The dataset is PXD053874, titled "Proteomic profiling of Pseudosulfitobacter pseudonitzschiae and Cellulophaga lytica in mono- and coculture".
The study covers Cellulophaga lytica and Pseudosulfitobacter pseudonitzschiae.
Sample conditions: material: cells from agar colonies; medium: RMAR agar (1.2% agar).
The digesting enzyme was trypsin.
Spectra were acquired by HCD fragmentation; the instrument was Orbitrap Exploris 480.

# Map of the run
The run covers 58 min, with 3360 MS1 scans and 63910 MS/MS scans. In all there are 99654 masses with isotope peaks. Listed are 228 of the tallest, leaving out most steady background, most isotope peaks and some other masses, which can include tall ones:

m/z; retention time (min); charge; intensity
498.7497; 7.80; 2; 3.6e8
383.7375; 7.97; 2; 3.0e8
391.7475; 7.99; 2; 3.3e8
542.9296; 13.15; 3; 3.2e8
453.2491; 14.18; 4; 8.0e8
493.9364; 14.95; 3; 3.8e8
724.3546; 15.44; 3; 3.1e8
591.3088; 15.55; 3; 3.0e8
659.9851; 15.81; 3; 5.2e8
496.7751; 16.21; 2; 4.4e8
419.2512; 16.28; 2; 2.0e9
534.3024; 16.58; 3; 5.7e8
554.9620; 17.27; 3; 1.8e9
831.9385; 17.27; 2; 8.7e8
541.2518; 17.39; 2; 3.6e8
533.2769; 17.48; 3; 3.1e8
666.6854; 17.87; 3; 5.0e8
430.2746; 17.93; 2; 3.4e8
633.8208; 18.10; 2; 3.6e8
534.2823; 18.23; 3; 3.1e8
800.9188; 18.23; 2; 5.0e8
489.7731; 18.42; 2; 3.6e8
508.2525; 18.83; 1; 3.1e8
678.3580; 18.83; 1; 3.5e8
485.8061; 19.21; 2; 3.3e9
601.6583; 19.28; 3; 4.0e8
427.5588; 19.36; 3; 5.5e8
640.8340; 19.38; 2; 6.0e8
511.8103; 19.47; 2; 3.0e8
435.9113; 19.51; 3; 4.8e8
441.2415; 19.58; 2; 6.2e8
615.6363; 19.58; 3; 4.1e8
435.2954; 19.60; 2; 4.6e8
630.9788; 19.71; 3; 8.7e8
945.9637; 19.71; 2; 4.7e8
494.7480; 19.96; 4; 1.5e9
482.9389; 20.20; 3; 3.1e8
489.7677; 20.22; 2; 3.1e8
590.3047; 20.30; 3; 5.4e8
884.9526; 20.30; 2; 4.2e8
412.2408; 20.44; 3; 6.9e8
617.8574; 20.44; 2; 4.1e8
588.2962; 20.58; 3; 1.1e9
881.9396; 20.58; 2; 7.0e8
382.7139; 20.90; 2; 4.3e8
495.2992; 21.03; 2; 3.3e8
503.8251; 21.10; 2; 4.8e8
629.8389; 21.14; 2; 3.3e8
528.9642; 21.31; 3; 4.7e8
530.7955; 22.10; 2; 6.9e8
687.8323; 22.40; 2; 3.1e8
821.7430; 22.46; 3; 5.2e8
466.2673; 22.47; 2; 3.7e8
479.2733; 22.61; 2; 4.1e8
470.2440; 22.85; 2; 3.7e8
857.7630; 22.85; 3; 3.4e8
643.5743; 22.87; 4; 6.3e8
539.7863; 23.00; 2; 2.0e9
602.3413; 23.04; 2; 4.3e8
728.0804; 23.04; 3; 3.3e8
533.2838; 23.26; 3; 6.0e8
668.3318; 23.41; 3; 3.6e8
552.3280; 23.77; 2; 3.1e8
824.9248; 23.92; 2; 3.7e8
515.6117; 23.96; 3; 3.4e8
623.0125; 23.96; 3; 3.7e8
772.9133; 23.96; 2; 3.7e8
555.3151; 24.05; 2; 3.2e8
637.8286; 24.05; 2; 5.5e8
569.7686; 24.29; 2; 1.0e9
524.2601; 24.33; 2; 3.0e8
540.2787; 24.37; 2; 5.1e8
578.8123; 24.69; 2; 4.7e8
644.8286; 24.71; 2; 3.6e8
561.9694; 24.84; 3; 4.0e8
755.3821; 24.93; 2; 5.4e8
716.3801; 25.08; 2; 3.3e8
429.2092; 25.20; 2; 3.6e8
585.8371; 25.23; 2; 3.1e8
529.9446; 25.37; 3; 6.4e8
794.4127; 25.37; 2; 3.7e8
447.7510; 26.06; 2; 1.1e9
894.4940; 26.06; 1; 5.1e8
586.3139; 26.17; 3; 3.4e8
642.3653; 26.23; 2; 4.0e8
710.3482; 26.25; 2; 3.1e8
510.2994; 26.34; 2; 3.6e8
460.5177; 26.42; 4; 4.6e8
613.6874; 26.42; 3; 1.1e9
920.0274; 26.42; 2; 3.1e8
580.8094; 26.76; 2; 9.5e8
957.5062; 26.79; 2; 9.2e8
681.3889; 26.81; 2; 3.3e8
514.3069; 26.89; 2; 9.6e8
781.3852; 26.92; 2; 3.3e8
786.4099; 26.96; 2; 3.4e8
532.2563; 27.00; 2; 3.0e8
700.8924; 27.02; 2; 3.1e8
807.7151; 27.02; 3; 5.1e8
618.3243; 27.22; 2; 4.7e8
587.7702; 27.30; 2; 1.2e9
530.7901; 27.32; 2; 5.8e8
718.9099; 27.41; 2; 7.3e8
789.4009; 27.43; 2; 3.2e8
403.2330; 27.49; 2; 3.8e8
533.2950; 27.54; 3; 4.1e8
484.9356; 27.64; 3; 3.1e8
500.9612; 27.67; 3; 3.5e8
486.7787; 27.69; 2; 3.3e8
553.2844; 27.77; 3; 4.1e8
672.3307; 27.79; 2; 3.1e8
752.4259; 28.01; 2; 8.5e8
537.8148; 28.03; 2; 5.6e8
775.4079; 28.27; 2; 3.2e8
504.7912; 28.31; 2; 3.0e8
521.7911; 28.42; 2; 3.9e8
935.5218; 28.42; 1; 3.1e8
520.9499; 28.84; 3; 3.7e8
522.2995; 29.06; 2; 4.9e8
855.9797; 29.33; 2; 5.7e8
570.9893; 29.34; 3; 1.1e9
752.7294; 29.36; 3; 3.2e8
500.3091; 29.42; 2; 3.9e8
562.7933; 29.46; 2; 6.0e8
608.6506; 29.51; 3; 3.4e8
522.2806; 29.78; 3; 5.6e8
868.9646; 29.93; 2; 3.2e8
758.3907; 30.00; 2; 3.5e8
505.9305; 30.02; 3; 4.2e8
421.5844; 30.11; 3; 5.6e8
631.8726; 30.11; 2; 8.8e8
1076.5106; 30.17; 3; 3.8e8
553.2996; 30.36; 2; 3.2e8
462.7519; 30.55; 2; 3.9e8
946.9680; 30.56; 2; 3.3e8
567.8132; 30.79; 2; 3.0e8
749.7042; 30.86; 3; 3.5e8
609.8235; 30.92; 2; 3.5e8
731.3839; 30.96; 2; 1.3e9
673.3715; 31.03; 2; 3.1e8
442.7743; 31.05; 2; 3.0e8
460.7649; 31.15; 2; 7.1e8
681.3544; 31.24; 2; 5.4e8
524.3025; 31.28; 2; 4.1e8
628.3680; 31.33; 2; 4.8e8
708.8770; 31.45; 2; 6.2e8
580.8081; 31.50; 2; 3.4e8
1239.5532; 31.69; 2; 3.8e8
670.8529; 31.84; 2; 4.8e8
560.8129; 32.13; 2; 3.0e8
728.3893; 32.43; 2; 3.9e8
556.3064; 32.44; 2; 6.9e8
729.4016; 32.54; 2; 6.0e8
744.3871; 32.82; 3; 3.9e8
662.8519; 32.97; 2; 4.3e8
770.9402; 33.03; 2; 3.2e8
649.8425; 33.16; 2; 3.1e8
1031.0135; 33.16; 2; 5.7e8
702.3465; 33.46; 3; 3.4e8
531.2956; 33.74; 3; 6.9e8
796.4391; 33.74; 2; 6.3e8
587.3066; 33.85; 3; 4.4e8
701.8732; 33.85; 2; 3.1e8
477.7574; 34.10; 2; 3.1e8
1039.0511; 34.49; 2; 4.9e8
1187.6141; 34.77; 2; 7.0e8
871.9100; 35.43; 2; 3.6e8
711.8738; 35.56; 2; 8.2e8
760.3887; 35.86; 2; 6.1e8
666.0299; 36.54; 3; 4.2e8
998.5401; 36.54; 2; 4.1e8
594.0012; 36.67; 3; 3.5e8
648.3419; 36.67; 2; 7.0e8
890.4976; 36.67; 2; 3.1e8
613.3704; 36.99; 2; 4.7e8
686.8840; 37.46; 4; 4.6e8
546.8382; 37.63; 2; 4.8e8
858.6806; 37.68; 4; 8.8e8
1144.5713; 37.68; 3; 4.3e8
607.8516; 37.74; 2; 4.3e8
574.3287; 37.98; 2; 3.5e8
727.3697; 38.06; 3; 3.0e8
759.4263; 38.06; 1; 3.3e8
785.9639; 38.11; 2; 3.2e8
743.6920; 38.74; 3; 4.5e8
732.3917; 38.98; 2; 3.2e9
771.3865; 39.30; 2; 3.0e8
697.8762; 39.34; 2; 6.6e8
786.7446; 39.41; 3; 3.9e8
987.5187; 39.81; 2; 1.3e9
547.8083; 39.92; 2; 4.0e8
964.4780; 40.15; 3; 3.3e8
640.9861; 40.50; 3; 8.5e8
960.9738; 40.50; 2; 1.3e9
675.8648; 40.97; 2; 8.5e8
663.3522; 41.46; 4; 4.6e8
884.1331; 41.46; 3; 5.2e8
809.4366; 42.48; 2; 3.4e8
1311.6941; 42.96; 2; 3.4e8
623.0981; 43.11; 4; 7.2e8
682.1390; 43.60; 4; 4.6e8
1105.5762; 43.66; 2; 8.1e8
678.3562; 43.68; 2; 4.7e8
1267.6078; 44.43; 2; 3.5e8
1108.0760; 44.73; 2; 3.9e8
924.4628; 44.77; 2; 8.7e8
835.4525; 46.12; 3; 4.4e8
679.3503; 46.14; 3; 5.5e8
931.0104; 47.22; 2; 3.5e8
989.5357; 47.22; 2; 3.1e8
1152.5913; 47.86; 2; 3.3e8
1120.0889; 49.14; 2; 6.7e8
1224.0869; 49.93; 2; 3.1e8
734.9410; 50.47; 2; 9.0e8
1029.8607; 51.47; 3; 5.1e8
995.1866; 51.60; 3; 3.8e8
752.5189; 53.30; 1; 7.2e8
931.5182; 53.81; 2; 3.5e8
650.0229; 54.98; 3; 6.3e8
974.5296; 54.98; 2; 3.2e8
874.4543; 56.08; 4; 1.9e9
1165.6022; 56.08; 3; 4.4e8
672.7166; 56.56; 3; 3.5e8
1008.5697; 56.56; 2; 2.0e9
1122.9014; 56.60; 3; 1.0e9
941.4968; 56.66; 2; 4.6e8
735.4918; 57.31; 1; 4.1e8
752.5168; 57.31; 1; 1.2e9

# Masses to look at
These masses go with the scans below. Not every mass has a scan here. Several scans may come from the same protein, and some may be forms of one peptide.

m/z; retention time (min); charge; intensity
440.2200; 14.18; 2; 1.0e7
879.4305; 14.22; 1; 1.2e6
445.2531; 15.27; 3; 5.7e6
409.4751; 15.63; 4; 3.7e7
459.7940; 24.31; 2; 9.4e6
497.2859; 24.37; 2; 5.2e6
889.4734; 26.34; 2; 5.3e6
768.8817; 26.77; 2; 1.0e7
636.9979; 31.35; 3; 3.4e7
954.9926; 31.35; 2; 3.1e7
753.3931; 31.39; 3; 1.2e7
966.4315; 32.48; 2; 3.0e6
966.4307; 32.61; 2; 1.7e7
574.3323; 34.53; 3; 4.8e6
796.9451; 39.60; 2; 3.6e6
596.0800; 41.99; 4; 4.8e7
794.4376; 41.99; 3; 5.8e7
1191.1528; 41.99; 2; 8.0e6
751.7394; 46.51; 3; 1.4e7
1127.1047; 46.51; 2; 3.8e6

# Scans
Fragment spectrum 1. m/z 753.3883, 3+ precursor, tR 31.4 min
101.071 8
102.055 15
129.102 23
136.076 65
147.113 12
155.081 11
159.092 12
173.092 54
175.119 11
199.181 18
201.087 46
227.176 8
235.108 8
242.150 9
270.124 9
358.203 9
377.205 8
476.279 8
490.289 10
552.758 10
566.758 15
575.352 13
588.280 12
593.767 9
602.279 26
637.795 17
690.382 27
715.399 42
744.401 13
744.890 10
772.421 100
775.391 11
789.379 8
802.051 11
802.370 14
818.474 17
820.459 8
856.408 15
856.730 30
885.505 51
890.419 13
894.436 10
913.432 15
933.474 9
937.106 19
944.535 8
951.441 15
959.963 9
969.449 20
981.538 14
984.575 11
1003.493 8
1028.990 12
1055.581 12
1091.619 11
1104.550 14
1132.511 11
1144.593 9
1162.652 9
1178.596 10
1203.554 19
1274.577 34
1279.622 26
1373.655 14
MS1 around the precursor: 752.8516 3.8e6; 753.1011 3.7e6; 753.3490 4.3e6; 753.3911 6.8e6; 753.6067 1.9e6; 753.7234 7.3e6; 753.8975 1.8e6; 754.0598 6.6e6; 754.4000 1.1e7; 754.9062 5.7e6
Interpretation: ENITMHSGVYAAVLGPQLETK - 99%
Peak annotations:
  101.07 imm. Q
  102.06 a1
  129.10 y1-H2O
  136.08 imm. Y
  147.11 y1
  155.08 internal GP
  235.11 internal YA
  242.15 internal QL
  358.20 y6++
  377.21 y3
  490.29 y4
  566.76 b10++
  593.77 b11-NH3++
  602.28 b11++
  637.80 b12++
  715.40 y6
  772.42 y7
  885.51 y8
  951.44 b9-H2O
  969.45 b9
  984.58 y9
  1132.51 b10
  1203.55 b11
  1274.58 b12
  1373.66 b13

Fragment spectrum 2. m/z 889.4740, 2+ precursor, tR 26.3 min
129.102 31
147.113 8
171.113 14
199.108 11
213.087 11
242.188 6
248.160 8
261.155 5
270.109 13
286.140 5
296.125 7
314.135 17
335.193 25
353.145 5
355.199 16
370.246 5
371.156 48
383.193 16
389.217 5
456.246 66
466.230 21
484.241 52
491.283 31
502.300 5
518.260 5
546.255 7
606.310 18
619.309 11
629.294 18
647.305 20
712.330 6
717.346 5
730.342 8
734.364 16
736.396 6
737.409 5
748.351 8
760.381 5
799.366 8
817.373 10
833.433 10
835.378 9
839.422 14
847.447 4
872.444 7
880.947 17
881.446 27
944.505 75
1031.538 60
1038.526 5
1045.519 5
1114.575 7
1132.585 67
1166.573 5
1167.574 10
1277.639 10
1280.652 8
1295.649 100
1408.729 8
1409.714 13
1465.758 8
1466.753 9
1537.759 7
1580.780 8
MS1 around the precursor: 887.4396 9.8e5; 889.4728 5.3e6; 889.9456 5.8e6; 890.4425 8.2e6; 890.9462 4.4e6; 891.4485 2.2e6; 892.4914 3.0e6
Interpretation: IKQEIEDSVAYLQNK - 90%
Peak annotations:
  129.10 y1-H2O
  147.11 y1
  242.19 b2
  261.16 y2
  370.25 b3
  389.22 y3
  502.30 y4
  736.40 y6
  839.42 b7-NH3
  880.95 precursor-NH3++
  881.45 precursor-NH3++ 13C
  1166.57 y10

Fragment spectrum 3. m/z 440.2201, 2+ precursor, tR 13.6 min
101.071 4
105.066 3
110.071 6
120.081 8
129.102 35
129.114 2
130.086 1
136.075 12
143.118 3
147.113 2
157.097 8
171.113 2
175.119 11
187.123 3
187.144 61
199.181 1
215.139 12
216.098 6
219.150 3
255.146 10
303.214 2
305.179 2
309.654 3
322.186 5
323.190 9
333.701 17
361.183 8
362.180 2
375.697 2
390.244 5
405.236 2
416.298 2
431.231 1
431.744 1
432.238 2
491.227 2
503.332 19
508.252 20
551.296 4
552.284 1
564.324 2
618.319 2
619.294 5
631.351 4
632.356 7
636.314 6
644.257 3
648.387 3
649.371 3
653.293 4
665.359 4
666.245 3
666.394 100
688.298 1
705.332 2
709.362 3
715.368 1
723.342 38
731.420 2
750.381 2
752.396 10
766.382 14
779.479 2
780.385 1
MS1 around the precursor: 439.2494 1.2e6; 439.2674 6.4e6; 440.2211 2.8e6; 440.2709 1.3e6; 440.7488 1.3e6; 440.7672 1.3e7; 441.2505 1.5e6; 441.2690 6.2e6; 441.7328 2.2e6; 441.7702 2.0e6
Interpretation: GVSQFGER - 99%
Peak annotations:
  101.07 imm. Q
  120.08 imm. F
  129.10 a2
  129.11 imm. R
  157.10 b2
  175.12 y1
  309.65 y5-H2O++
  361.18 y3
  362.18 y6++
  491.23 y4-NH3
  508.25 y4
  636.31 y5
  688.30 b7-NH3
  723.34 y6
Apparently also in the isolation window: TIYSIKR [z=2] - b2 215.14, y2 303.21, y3 416.30, y4 503.33, y5 666.39, y6 779.48

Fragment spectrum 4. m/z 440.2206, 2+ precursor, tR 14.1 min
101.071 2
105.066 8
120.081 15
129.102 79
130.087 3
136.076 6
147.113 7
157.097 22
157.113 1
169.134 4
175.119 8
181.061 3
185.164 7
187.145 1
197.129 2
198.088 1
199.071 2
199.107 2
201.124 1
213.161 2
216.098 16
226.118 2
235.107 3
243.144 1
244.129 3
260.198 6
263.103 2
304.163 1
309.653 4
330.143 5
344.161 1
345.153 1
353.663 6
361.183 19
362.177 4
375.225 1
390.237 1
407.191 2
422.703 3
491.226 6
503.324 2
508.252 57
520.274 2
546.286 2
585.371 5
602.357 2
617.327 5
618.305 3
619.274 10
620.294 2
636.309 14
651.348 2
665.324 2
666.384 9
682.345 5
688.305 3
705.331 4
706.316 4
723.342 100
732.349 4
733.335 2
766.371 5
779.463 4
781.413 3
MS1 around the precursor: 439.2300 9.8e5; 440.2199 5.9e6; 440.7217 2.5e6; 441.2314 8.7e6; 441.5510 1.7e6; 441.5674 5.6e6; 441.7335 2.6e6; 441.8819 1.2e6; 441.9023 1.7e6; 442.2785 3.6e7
The same precursor as scan 3. Shared peaks include scan 3's b2, y1, y3, y4, y5, y6 and y6++.
Interpretation: GVSQFGER - 99%
Peak annotations:
  101.07 imm. Q
  120.08 imm. F
  129.10 a2
  157.10 b2
  175.12 y1
  198.09 internal SQ-H2O
  216.10 internal SQ
  226.12 b3-H2O
  244.13 b3
  304.16 y2
  309.65 y5-H2O++
  353.66 y6-NH3++
  361.18 y3
  362.18 y6++
  491.23 y4-NH3
  508.25 y4
  618.31 y5-H2O
  636.31 y5
  706.32 y6-NH3
  723.34 y6

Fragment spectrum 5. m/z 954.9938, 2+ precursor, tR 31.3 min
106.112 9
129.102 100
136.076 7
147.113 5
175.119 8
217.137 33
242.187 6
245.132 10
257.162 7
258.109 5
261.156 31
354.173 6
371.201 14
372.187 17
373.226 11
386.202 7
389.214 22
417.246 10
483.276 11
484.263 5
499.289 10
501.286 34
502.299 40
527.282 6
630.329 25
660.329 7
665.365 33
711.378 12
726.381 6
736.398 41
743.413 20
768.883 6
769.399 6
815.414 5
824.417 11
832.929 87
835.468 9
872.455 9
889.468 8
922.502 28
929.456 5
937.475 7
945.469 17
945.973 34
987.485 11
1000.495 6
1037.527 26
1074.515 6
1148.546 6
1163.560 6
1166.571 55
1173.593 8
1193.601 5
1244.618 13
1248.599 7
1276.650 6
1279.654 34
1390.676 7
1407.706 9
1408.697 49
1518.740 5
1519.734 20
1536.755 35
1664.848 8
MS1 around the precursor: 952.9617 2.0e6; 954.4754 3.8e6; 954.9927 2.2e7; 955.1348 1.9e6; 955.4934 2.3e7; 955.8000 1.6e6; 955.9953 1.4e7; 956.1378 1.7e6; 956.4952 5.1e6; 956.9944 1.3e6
Compared with scan 2, the neutral mass is about 131.04 Da heavier. Recurring here: that scan's y1, y2, y3, y4, y6 and y10. Moved by the same mass: that scan's b2 to 373.23 (b3 here), b3 to 501.29 (b4 here).
Interpretation: MIKQEIEDSVAYLQNK - 99%
Peak annotations:
  129.10 y1-H2O
  136.08 imm. Y
  147.11 y1
  217.14 a2
  242.19 internal IK
  245.13 b2
  257.16 internal KQ
  258.11 internal QE
  261.16 y2
  372.19 y3-NH3
  373.23 b3
  386.20 internal KQE
  389.21 y3
  483.28 b4-H2O
  484.26 b4-NH3
  499.29 internal IKQE
  501.29 b4
  502.30 y4
  630.33 b5
  665.37 y5
  726.38 b6-NH3
  736.40 y6
  743.41 b6
  768.88 y13++
  824.42 y14-NH3++
  832.93 y14++
  835.47 y7
  872.46 b7
  889.47 y15++
  922.50 y8
  987.49 b8
  1037.53 y9
  1074.52 b9
  1166.57 y10
  1173.59 b10
  1244.62 b11
  1279.65 y11
  1408.70 y12
  1518.74 y13-H2O
  1519.73 y13-NH3
  1536.76 y13
  1664.85 y14

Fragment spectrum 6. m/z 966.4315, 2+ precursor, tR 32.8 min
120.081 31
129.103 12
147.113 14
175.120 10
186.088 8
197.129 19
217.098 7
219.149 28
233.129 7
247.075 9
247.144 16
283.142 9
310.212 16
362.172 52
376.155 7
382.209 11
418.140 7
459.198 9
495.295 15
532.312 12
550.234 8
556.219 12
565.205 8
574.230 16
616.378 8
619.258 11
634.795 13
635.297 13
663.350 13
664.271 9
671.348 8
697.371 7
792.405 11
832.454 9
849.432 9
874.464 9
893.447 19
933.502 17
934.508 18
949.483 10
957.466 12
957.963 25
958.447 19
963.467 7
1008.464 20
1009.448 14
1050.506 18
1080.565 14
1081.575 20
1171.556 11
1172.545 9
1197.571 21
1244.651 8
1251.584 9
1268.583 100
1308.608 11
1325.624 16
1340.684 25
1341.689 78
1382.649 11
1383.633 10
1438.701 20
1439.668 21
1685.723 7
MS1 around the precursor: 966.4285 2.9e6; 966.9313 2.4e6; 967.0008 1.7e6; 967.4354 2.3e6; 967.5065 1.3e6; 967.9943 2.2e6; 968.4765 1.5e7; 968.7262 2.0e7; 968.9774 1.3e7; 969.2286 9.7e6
Interpretation: FVDMGNPYDTEMSNAIK - 99%
Peak annotations:
  120.08 imm. F
  129.10 y1-H2O
  147.11 y1
  219.15 a2
  247.14 b2
  362.17 b3
  418.14 internal DMGN
  532.31 y5
  550.23 b5
  634.80 y11++
  635.30 y11++ 13C
  663.35 y6
  664.27 b6
  792.41 y7
  893.45 y8
  1008.46 y9
  1268.58 y11
  1382.65 y12
  1439.67 y13
  1685.72 y15

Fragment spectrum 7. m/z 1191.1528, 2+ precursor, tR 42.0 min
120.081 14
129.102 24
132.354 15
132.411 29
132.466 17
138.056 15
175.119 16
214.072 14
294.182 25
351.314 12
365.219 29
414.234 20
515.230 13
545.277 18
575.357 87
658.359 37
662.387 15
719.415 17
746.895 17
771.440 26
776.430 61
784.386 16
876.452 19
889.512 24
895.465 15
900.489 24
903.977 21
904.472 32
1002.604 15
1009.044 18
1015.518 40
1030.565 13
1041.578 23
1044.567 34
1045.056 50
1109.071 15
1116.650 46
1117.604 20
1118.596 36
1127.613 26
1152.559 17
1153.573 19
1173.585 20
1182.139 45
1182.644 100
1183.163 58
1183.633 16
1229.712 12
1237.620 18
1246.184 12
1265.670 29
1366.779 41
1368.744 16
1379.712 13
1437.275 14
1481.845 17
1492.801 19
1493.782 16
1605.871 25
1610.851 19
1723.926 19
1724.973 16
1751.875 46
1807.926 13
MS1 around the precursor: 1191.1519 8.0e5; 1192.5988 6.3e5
Interpretation: KGDIMLLEDHINLLGGSPLAFK - 99%
Peak annotations:
  120.08 imm. F
  129.10 y1-H2O
  294.18 y2
  365.22 y3
  414.23 b4
  545.28 b5
  575.36 y5
  658.36 b6
  662.39 y6
  719.42 y7
  746.90 b13++
  771.44 b7
  776.43 y8
  889.51 y9
  895.47 b17-NH3++
  900.49 b8
  903.98 b17++
  904.47 b17++ 13C
  1002.60 y10
  1009.04 b19++
  1015.52 b9
  1044.57 b20++
  1109.07 b21-H2O++
  1116.65 y11
  1118.60 y21-NH3++
  1152.56 b10
  1182.14 precursor-H2O++
  1182.64 precursor-NH3++
  1229.71 y12
  1265.67 b11
  1366.78 y13
  1379.71 b12
  1492.80 b13
  1605.87 b14
  1610.85 y15
  1723.93 y16

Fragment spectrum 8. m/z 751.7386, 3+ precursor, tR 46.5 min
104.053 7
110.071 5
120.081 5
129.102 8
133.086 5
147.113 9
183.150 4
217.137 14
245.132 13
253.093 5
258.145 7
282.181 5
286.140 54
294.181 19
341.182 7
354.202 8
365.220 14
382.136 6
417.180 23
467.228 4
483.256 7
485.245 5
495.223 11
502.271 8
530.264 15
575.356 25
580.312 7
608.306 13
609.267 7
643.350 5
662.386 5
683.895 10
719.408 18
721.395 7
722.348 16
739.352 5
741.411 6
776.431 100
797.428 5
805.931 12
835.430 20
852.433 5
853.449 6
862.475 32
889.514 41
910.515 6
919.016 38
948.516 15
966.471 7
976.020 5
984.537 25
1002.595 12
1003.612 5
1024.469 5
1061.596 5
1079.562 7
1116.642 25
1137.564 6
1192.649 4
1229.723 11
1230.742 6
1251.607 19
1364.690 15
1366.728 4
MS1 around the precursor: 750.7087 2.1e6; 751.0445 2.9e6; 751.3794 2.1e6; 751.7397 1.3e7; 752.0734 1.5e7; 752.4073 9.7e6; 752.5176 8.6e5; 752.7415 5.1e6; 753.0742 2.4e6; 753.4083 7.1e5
Relative to scan 7, this peptide measures about 128.10 Da lighter. Shared peaks include scan 7's y5, y6, y7, y8, y9, y10, y11 and y12. Shifted by that mass: scan 7's b4 to 286.14 (b3 here), b5 to 417.18 (b4 here), b6 to 530.26 (b5 here), b7 to 643.35 (b6 here), b10 to 1024.47 (b9 here).
Interpretation: GDIMLLEDHINLLGGSPLAFK - 99%
Peak annotations:
  104.05 imm. M
  110.07 imm. H
  120.08 imm. F
  129.10 y1-H2O
  147.11 y1
  217.14 internal IM-CO
  245.13 internal IM
  253.09 internal DH
  258.15 a3
  282.18 internal PLA
  286.14 b3
  294.18 y2
  365.22 y3
  382.14 internal EDH
  417.18 b4
  495.22 internal LEDH
  502.27 a5
  530.26 b5
  575.36 y5
  643.35 b6
  662.39 y6
  683.90 y13++
  719.41 y7
  741.41 y14++
  776.43 y8
  805.93 y15++
  862.48 y16++
  889.51 y9
  919.02 y17++
  976.02 y18-NH3++
  984.54 y18++
  1002.60 y10
  1024.47 b9
  1116.64 y11
  1137.56 b10
  1229.72 y12
  1251.61 b11
  1364.69 b12

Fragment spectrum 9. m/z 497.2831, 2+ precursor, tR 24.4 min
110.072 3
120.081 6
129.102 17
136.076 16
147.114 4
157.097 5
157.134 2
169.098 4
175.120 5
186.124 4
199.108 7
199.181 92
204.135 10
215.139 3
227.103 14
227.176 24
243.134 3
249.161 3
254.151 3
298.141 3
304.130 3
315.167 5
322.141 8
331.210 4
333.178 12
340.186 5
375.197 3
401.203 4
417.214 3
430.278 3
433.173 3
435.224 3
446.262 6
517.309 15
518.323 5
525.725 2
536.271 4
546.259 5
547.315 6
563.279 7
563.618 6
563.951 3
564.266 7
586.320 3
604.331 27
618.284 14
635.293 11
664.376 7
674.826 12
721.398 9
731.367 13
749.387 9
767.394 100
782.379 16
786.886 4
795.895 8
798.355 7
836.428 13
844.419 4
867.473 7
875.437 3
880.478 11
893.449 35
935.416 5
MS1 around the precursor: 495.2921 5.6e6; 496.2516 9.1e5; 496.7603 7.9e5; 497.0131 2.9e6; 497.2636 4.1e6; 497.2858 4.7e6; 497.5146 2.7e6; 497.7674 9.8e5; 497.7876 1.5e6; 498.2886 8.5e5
Interpretation: LIYGTLEGK - 90%
Peak annotations:
  129.10 y1-H2O
  136.08 imm. Y
  147.11 y1
  186.12 y2-H2O
  199.18 a2
  204.14 y2
  215.14 internal TL
  227.18 b2
  243.13 internal LE
  304.13 internal YGT-H2O
  315.17 y3-H2O
  322.14 internal YGT
  333.18 y3
  375.20 y7-H2O++
  401.20 internal GTLE
  435.22 internal IYGT
  446.26 y4
  547.32 y5
  586.32 y6-H2O
  604.33 y6
  749.39 y7-H2O
  767.39 y7
  880.48 y8

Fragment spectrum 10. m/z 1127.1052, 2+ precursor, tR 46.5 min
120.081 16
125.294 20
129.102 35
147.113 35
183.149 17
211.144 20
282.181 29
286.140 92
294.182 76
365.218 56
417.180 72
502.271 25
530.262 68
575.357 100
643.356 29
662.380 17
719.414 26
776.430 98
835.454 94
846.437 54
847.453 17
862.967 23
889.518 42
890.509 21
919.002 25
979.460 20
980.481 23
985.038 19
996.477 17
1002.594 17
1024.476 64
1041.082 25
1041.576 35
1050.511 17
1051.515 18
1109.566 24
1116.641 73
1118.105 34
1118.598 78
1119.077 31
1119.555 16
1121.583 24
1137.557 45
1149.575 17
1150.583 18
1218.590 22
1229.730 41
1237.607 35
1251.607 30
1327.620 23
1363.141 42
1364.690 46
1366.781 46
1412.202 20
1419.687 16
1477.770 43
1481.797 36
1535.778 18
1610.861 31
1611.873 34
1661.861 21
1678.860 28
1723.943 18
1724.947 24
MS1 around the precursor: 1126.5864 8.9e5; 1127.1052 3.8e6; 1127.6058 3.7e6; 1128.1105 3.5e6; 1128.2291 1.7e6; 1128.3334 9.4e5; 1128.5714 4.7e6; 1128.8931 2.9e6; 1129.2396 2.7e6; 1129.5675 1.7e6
The same neutral mass as scan 8, at another charge and at about the same time. Shared peaks include scan 8's y6, y7, y8, y9, y10, y11, y12 and y17++.
Interpretation: GDIMLLEDHINLLGGSPLAFK - 99%
Peak annotations:
  120.08 imm. F
  129.10 y1-H2O
  147.11 y1
  183.15 internal PL-CO
  211.14 internal PL
  282.18 internal PLA
  286.14 b3
  294.18 y2
  365.22 y3
  417.18 b4
  502.27 a5
  530.26 b5
  575.36 y5
  643.36 b6
  662.38 y6
  719.41 y7
  776.43 y8
  889.52 y9
  919.00 y17++
  996.48 a9
  1002.59 y10
  1024.48 b9
  1041.08 y19++
  1041.58 y19++ 13C
  1109.57 a10
  1116.64 y11
  1118.11 precursor-H2O++
  1118.60 precursor-NH3++
  1119.56 b10-H2O
  1137.56 b10
  1229.73 y12
  1251.61 b11
  1364.69 b12
  1366.78 y13
  1477.77 b13
  1481.80 y14
  1610.86 y15
  1611.87 y15 13C
  1678.86 b16
  1723.94 y16
  1724.95 y16 13C

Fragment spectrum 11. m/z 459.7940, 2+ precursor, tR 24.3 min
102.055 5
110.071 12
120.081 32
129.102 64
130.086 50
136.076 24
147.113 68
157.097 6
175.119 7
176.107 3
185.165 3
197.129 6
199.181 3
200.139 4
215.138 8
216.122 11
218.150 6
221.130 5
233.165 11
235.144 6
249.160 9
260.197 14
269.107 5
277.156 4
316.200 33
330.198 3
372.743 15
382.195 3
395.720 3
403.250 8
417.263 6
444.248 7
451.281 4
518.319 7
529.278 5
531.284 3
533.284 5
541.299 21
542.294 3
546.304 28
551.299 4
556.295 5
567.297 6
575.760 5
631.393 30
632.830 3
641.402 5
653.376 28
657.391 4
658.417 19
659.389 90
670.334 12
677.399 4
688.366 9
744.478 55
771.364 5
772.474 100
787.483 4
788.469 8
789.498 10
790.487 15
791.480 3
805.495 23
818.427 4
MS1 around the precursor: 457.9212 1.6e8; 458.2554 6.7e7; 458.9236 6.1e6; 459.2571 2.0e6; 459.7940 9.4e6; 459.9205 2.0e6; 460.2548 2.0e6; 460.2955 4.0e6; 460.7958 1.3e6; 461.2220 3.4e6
Interpretation: LFRELLK - 99%
Peak annotations:
  102.06 imm. E
  120.08 imm. F
  129.10 y1-H2O
  130.09 y1-NH3
  147.11 y1
  233.17 a2
  260.20 y2
  330.20 b5++
  403.25 y6++
  417.26 b3
  451.28 precursor-NH3++
  529.28 b4-NH3
  546.30 b4
  631.39 a5
  641.40 y5-NH3
  659.39 b5
  744.48 a6
  772.47 b6
  787.48 y6-H2O
  788.47 y6-NH3
  805.50 y6

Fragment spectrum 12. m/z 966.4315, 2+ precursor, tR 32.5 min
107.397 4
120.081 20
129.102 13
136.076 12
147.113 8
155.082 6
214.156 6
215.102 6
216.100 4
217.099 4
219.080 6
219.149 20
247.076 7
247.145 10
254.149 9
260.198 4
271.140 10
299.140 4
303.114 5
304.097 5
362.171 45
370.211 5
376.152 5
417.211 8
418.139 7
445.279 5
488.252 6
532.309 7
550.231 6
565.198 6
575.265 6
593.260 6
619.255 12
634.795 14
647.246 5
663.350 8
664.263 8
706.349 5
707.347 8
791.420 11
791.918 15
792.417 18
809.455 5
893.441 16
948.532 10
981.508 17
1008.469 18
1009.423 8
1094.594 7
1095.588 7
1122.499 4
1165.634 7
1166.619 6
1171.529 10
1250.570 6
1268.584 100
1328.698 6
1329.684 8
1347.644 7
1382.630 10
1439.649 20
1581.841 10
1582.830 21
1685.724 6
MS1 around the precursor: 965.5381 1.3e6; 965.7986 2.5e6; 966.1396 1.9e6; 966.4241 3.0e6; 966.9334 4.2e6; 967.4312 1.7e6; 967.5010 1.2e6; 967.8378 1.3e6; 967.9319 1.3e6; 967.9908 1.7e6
Same precursor as scan 6 and at about the same time. The peaks in common include that scan's y6, y8, y9, y11, y11++, y12, y13 and y15.
Interpretation: FVDMGNPYDTEMSNAIK - 99%
Peak annotations:
  120.08 imm. F
  129.10 y1-H2O
  136.08 imm. Y
  147.11 y1
  215.10 internal VD
  219.08 internal MS
  219.15 a2
  247.08 internal DM
  247.15 b2
  260.20 y2
  303.11 internal MGN
  304.10 internal DMG
  362.17 b3
  376.15 internal PYD
  418.14 internal DMGN
  445.28 y4
  532.31 y5
  550.23 b5
  634.80 y11++
  647.25 b6-NH3
  663.35 y6
  893.44 y8
  1008.47 y9
  1171.53 y10
  1250.57 y11-H2O
  1268.58 y11
  1382.63 y12
  1439.65 y13
  1685.72 y15

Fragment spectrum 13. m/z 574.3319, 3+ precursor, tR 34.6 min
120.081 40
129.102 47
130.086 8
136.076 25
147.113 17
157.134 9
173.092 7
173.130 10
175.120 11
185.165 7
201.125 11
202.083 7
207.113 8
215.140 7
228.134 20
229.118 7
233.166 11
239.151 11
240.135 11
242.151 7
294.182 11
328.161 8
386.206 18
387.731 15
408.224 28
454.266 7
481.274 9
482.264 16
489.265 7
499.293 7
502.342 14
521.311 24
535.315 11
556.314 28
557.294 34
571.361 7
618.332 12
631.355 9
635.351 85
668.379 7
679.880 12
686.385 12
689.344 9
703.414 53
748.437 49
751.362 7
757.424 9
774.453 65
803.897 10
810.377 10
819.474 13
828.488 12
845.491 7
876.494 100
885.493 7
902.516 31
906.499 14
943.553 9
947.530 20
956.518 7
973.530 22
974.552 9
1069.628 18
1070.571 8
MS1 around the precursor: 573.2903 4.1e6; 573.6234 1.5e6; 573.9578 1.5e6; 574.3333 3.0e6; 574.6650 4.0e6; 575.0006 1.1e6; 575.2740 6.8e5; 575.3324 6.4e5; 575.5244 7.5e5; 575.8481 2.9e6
Interpretation: KLFISNAAGAINLNFK - 99%
Peak annotations:
  120.08 imm. F
  129.10 y1-H2O
  130.09 y1-NH3
  147.11 y1
  173.13 internal IS-CO
  201.13 internal IS
  202.08 internal SN
  228.13 internal IN
  242.15 internal GAI
  294.18 y2
  386.21 internal ISNA
  387.73 b7++
  408.22 y3
  502.34 b4
  521.31 y4
  535.32 b11-NH3++
  571.36 b5-H2O
  618.33 y5-NH3
  635.35 y5
  686.39 b6-NH3
  703.41 b6
  748.44 y6
  757.42 b7-NH3
  774.45 b7
  819.47 y7
  845.49 b8
  876.49 y8
  885.49 b9-NH3
  902.52 b9
  947.53 y9
  956.52 b10-NH3

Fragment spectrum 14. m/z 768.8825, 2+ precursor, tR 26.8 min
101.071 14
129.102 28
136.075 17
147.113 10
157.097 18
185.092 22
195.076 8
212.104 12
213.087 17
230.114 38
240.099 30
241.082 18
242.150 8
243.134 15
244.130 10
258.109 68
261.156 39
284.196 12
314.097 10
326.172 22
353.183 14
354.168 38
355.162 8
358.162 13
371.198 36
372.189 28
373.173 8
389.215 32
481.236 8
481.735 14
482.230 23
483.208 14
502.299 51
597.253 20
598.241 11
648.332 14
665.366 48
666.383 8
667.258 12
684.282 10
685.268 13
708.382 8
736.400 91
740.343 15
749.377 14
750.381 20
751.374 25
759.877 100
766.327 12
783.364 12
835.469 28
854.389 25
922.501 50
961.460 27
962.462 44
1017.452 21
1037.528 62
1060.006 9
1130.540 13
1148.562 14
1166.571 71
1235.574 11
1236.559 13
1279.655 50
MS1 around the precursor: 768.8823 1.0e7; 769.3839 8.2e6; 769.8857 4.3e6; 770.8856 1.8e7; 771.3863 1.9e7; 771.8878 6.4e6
Against scan 2, this peptide measures about 241.18 Da lighter. The peaks in common include scan 2's y1, y2, y3, y4, y6 and y10.
Interpretation: QEIEDSVAYLQNK - 99%
Peak annotations:
  101.07 a1
  129.10 y1-H2O
  136.08 imm. Y
  147.11 y1
  230.11 a2
  240.10 b2-H2O
  241.08 b2-NH3
  242.15 internal LQ
  243.13 internal EI
  244.13 y2-NH3
  258.11 b2
  261.16 y2
  353.18 b3-H2O
  354.17 b3-NH3
  358.16 internal IED
  372.19 y3-NH3
  373.17 internal DSVA
  389.22 y3
  482.23 b4-H2O
  483.21 b4-NH3
  502.30 y4
  597.25 b5-H2O
  598.24 b5-NH3
  648.33 y5-NH3
  665.37 y5
  684.28 b6-H2O
  685.27 b6-NH3
  736.40 y6
  759.88 precursor-H2O++
  835.47 y7
  854.39 b8-H2O
  922.50 y8
  1017.45 b9-H2O
  1037.53 y9
  1130.54 b10-H2O
  1166.57 y10
  1279.66 y11

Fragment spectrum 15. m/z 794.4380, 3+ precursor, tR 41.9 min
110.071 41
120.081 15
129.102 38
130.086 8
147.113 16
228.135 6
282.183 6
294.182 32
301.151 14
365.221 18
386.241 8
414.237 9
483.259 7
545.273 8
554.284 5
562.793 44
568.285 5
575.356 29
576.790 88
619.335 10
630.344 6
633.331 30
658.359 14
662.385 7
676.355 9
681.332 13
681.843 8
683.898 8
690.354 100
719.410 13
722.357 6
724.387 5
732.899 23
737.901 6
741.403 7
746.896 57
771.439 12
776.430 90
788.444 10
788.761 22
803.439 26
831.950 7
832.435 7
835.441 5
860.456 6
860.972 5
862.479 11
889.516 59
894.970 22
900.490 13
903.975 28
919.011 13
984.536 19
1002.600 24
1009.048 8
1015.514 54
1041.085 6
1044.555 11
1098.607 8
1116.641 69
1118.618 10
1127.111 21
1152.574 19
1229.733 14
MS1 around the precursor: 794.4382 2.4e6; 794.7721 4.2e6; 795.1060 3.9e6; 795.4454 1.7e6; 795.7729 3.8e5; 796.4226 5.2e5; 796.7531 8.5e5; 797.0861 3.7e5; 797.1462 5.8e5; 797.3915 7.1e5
The same neutral mass as scan 7, at another charge and at about the same time. Recurring here: that scan's y5, y6, y7, y8, y9, y10, y11 and y12.
Interpretation: KGDIMLLEDHINLLGGSPLAFK - 99%
Peak annotations:
  110.07 imm. H
  120.08 imm. F
  129.10 y1-H2O
  130.09 y1-NH3
  147.11 y1
  228.14 internal IN
  282.18 internal PLA
  294.18 y2
  301.15 b3
  365.22 y3
  386.24 a4
  414.24 b4
  545.27 b5
  568.29 b10-NH3++
  575.36 y5
  576.79 b10++
  633.33 b11++
  658.36 b6
  662.39 y6
  681.84 b12-NH3++
  683.90 y13++
  690.35 b12++
  719.41 y7
  732.90 y14-NH3++
  737.90 b13-H2O++
  741.40 y14++
  746.90 b13++
  771.44 b7
  776.43 y8
  788.76 precursor-NH3+++
  803.44 b14++
  831.95 b15++
  860.46 b16++
  862.48 y16++
  889.52 y9
  894.97 b17-H2O++
  900.49 b8
  903.98 b17++
  919.01 y17++
  984.54 y18++
  1002.60 y10
  1009.05 b19++
  1015.51 b9
  1041.09 y19++
  1044.56 b20++
  1116.64 y11
  1127.11 y21++
  1152.57 b10
  1229.73 y12

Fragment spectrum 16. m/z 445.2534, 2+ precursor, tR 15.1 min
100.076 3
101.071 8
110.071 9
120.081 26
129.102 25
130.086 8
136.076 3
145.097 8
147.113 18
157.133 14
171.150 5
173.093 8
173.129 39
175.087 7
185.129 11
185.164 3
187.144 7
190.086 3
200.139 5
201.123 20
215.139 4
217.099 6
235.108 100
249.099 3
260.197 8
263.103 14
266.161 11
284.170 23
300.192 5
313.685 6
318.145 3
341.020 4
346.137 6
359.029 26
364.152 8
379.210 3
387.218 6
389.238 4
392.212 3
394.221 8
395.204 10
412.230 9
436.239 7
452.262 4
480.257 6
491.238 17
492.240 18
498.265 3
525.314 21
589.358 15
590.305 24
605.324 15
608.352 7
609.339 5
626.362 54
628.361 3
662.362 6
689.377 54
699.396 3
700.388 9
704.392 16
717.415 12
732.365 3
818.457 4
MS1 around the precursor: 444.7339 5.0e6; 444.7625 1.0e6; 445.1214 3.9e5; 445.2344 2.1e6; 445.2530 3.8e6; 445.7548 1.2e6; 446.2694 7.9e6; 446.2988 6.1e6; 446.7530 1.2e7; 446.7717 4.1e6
Interpretation: ATQSLEIK - 90%
Peak annotations:
  101.07 imm. Q
  129.10 y1-H2O
  130.09 y1-NH3
  145.10 a2
  147.11 y1
  173.09 b2
  260.20 y2
  389.24 y3
  436.24 precursor-H2O++
  589.36 y5
  699.40 y6-H2O
  700.39 y6-NH3
  717.42 y6
  818.46 y7
Apparently also in the isolation window: DFTLQHK [z=2] - b2 263.10, y2 284.17, b3 364.15, y3 412.23, y4 525.31, y5 626.36

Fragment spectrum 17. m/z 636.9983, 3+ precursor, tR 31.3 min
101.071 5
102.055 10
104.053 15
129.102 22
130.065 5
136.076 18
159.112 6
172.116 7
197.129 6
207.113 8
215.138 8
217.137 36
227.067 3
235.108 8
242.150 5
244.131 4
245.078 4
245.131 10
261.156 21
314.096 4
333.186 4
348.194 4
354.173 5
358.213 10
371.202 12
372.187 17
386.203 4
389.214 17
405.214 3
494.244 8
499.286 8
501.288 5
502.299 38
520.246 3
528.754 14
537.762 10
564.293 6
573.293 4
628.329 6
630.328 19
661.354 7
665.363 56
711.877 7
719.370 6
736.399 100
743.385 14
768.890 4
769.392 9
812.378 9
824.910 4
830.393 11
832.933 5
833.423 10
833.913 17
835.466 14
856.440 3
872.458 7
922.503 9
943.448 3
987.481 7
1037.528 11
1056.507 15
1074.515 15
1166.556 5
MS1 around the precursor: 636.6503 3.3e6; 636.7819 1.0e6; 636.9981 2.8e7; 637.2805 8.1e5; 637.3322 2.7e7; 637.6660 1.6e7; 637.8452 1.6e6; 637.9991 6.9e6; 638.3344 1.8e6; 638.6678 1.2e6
The same neutral mass as scan 5, at another charge and at about the same time. The peaks in common include that scan's y5, y6, y7, y8, y9, y10, y13++ and y14++.
Interpretation: MIKQEIEDSVAYLQNK - 99%
Peak annotations:
  101.07 imm. Q
  102.06 imm. E
  104.05 imm. M
  129.10 y1-H2O
  136.08 imm. Y
  207.11 internal AY-CO
  217.14 a2
  227.07 internal ED-H2O
  235.11 internal AY
  242.15 internal LQ
  244.13 y2-NH3
  245.08 internal ED
  245.13 b2
  261.16 y2
  333.19 y5++
  348.19 internal AYL
  371.20 y3-H2O
  372.19 y3-NH3
  386.20 internal KQE
  389.21 y3
  405.21 internal YLQ
  494.24 b8++
  499.29 internal IKQE
  501.29 b4
  502.30 y4
  528.75 b9-H2O++
  537.76 b9++
  630.33 b5
  665.36 y5
  719.37 y6-NH3
  736.40 y6
  768.89 y13++
  824.91 b14++
  832.93 y14++
  835.47 y7
  872.46 b7
  922.50 y8
  987.48 b8
  1037.53 y9
  1056.51 b9-H2O
  1074.52 b9
  1166.56 y10

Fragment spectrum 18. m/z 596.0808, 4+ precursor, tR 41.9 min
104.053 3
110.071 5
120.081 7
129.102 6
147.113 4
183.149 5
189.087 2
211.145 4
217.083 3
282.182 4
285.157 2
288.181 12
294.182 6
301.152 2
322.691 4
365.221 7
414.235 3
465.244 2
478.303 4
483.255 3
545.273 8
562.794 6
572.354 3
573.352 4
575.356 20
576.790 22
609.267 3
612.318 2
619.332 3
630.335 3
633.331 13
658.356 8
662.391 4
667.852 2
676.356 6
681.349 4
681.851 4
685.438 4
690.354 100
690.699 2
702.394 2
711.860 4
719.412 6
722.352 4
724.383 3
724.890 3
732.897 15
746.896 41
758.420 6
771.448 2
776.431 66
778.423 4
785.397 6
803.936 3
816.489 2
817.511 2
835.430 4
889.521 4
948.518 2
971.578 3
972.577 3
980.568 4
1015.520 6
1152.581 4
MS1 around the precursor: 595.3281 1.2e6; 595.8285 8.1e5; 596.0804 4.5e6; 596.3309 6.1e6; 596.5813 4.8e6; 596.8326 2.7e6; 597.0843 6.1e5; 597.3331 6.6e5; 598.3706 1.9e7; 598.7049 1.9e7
The same neutral mass as scan 15, in a different charge state and at about the same time. Shared peaks include scan 15's y1, y2, y3, y5, y6, y7, y8 and y9.
Interpretation: KGDIMLLEDHINLLGGSPLAFK - 99%
Peak annotations:
  104.05 imm. M
  110.07 imm. H
  120.08 imm. F
  129.10 y1-H2O
  147.11 y1
  183.15 internal PL-CO
  211.15 internal PL
  282.18 internal PLA
  288.18 y5++
  294.18 y2
  301.15 b3
  322.69 y6-H2O++
  365.22 y3
  414.24 b4
  478.30 y4
  545.27 b5
  575.36 y5
  576.79 b10++
  633.33 b11++
  658.36 b6
  662.39 y6
  681.35 b12-H2O++
  681.85 b12-NH3++
  690.35 b12++
  702.39 y7-NH3
  719.41 y7
  732.90 y14-NH3++
  746.90 b13++
  758.42 y8-H2O
  771.45 b7
  776.43 y8
  889.52 y9
  1015.52 b9
  1152.58 b10

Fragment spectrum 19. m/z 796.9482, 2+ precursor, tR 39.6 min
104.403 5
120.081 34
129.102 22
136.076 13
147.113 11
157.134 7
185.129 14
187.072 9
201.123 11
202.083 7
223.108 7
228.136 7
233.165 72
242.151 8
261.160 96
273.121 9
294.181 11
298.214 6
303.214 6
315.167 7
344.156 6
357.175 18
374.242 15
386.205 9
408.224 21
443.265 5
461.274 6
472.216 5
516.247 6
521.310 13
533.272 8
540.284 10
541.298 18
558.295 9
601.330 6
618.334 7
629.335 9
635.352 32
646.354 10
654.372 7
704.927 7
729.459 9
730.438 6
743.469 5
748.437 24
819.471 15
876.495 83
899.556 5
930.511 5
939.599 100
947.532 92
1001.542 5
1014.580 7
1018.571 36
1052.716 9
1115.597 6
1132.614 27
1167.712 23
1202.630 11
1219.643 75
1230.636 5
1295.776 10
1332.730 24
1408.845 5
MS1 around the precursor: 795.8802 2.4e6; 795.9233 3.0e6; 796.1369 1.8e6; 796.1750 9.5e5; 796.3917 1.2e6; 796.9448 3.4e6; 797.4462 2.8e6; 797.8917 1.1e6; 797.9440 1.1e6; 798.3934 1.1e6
Relative to scan 13, this peptide measures about 128.09 Da lighter. Recurring here: scan 13's y2, y3, y4, y5, y6, y7, y8 and y9. Shifted by that mass: that scan's b4 to 374.24 (b3 here), b7 to 646.35 (b6 here).
Interpretation: LFISNAAGAINLNFK - 99%
Peak annotations:
  120.08 imm. F
  129.10 y1-H2O
  147.11 y1
  157.13 internal AI-CO
  185.13 internal AI
  201.12 internal IS
  202.08 internal SN
  228.14 internal IN
  233.17 a2
  242.15 internal GAI
  261.16 b2
  273.12 internal SNA
  294.18 y2
  315.17 internal ISN
  344.16 internal SNAA
  374.24 b3
  386.21 internal ISNA
  408.22 y3
  443.27 b4-H2O
  461.27 b4
  521.31 y4
  558.30 b5-NH3
  629.34 b6-NH3
  635.35 y5
  646.35 b6
  748.44 y6
  819.47 y7
  876.50 y8
  930.51 y9-NH3
  947.53 y9
  1001.54 y10-NH3
  1018.57 y10
  1132.61 y11
  1219.64 y12
  1332.73 y13

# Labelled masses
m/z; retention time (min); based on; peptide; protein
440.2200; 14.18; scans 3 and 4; GVSQFGER; Purine nucleoside phosphorylase (F0RCG1)
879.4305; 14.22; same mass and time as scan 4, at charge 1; GVSQFGER; Purine nucleoside phosphorylase (F0RCG1)
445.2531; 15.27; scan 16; ATQSLEIK; -
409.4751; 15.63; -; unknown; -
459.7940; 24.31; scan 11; LFRELLK; Purine nucleoside phosphorylase (F0RCG1)
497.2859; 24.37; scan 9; LIYGTLEGK; Purine nucleoside phosphorylase (F0RCG1)
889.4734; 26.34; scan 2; IKQEIEDSVAYLQNK; Purine nucleoside phosphorylase (F0RCG1)
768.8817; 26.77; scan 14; QEIEDSVAYLQNK; Purine nucleoside phosphorylase (F0RCG1)
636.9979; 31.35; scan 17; MIKQEIEDSVAYLQNK; Purine nucleoside phosphorylase (F0RCG1)
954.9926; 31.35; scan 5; MIKQEIEDSVAYLQNK; Purine nucleoside phosphorylase (F0RCG1)
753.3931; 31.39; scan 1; ENITMHSGVYAAVLGPQLETK; Purine nucleoside phosphorylase (F0RCG1)
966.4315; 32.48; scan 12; FVDMGNPYDTEMSNAIK; Purine nucleoside phosphorylase (F0RCG1)
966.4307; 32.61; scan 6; FVDMGNPYDTEMSNAIK; Purine nucleoside phosphorylase (F0RCG1)
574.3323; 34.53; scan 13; KLFISNAAGAINLNFK; Purine nucleoside phosphorylase (F0RCG1)
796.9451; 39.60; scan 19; LFISNAAGAINLNFK; Purine nucleoside phosphorylase (F0RCG1)
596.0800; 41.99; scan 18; KGDIMLLEDHINLLGGSPLAFK; Purine nucleoside phosphorylase (F0RCG1)
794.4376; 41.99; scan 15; KGDIMLLEDHINLLGGSPLAFK; Purine nucleoside phosphorylase (F0RCG1)
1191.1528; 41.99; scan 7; KGDIMLLEDHINLLGGSPLAFK; Purine nucleoside phosphorylase (F0RCG1)
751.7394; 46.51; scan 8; GDIMLLEDHINLLGGSPLAFK; Purine nucleoside phosphorylase (F0RCG1)
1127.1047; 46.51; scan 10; GDIMLLEDHINLLGGSPLAFK; Purine nucleoside phosphorylase (F0RCG1)

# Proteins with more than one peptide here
- Scans 1, 2, 3, 4, 5, 6, 7, 8, 9, 10, 11, 12, 13, 14, 15, 17, 18 and 19: 12 peptides of Purine nucleoside phosphorylase (Celly_0806, F0RCG1). These scans cover residues 1-16, 64-72, 106-168, 174-194 and 263-269 of its 271 residues.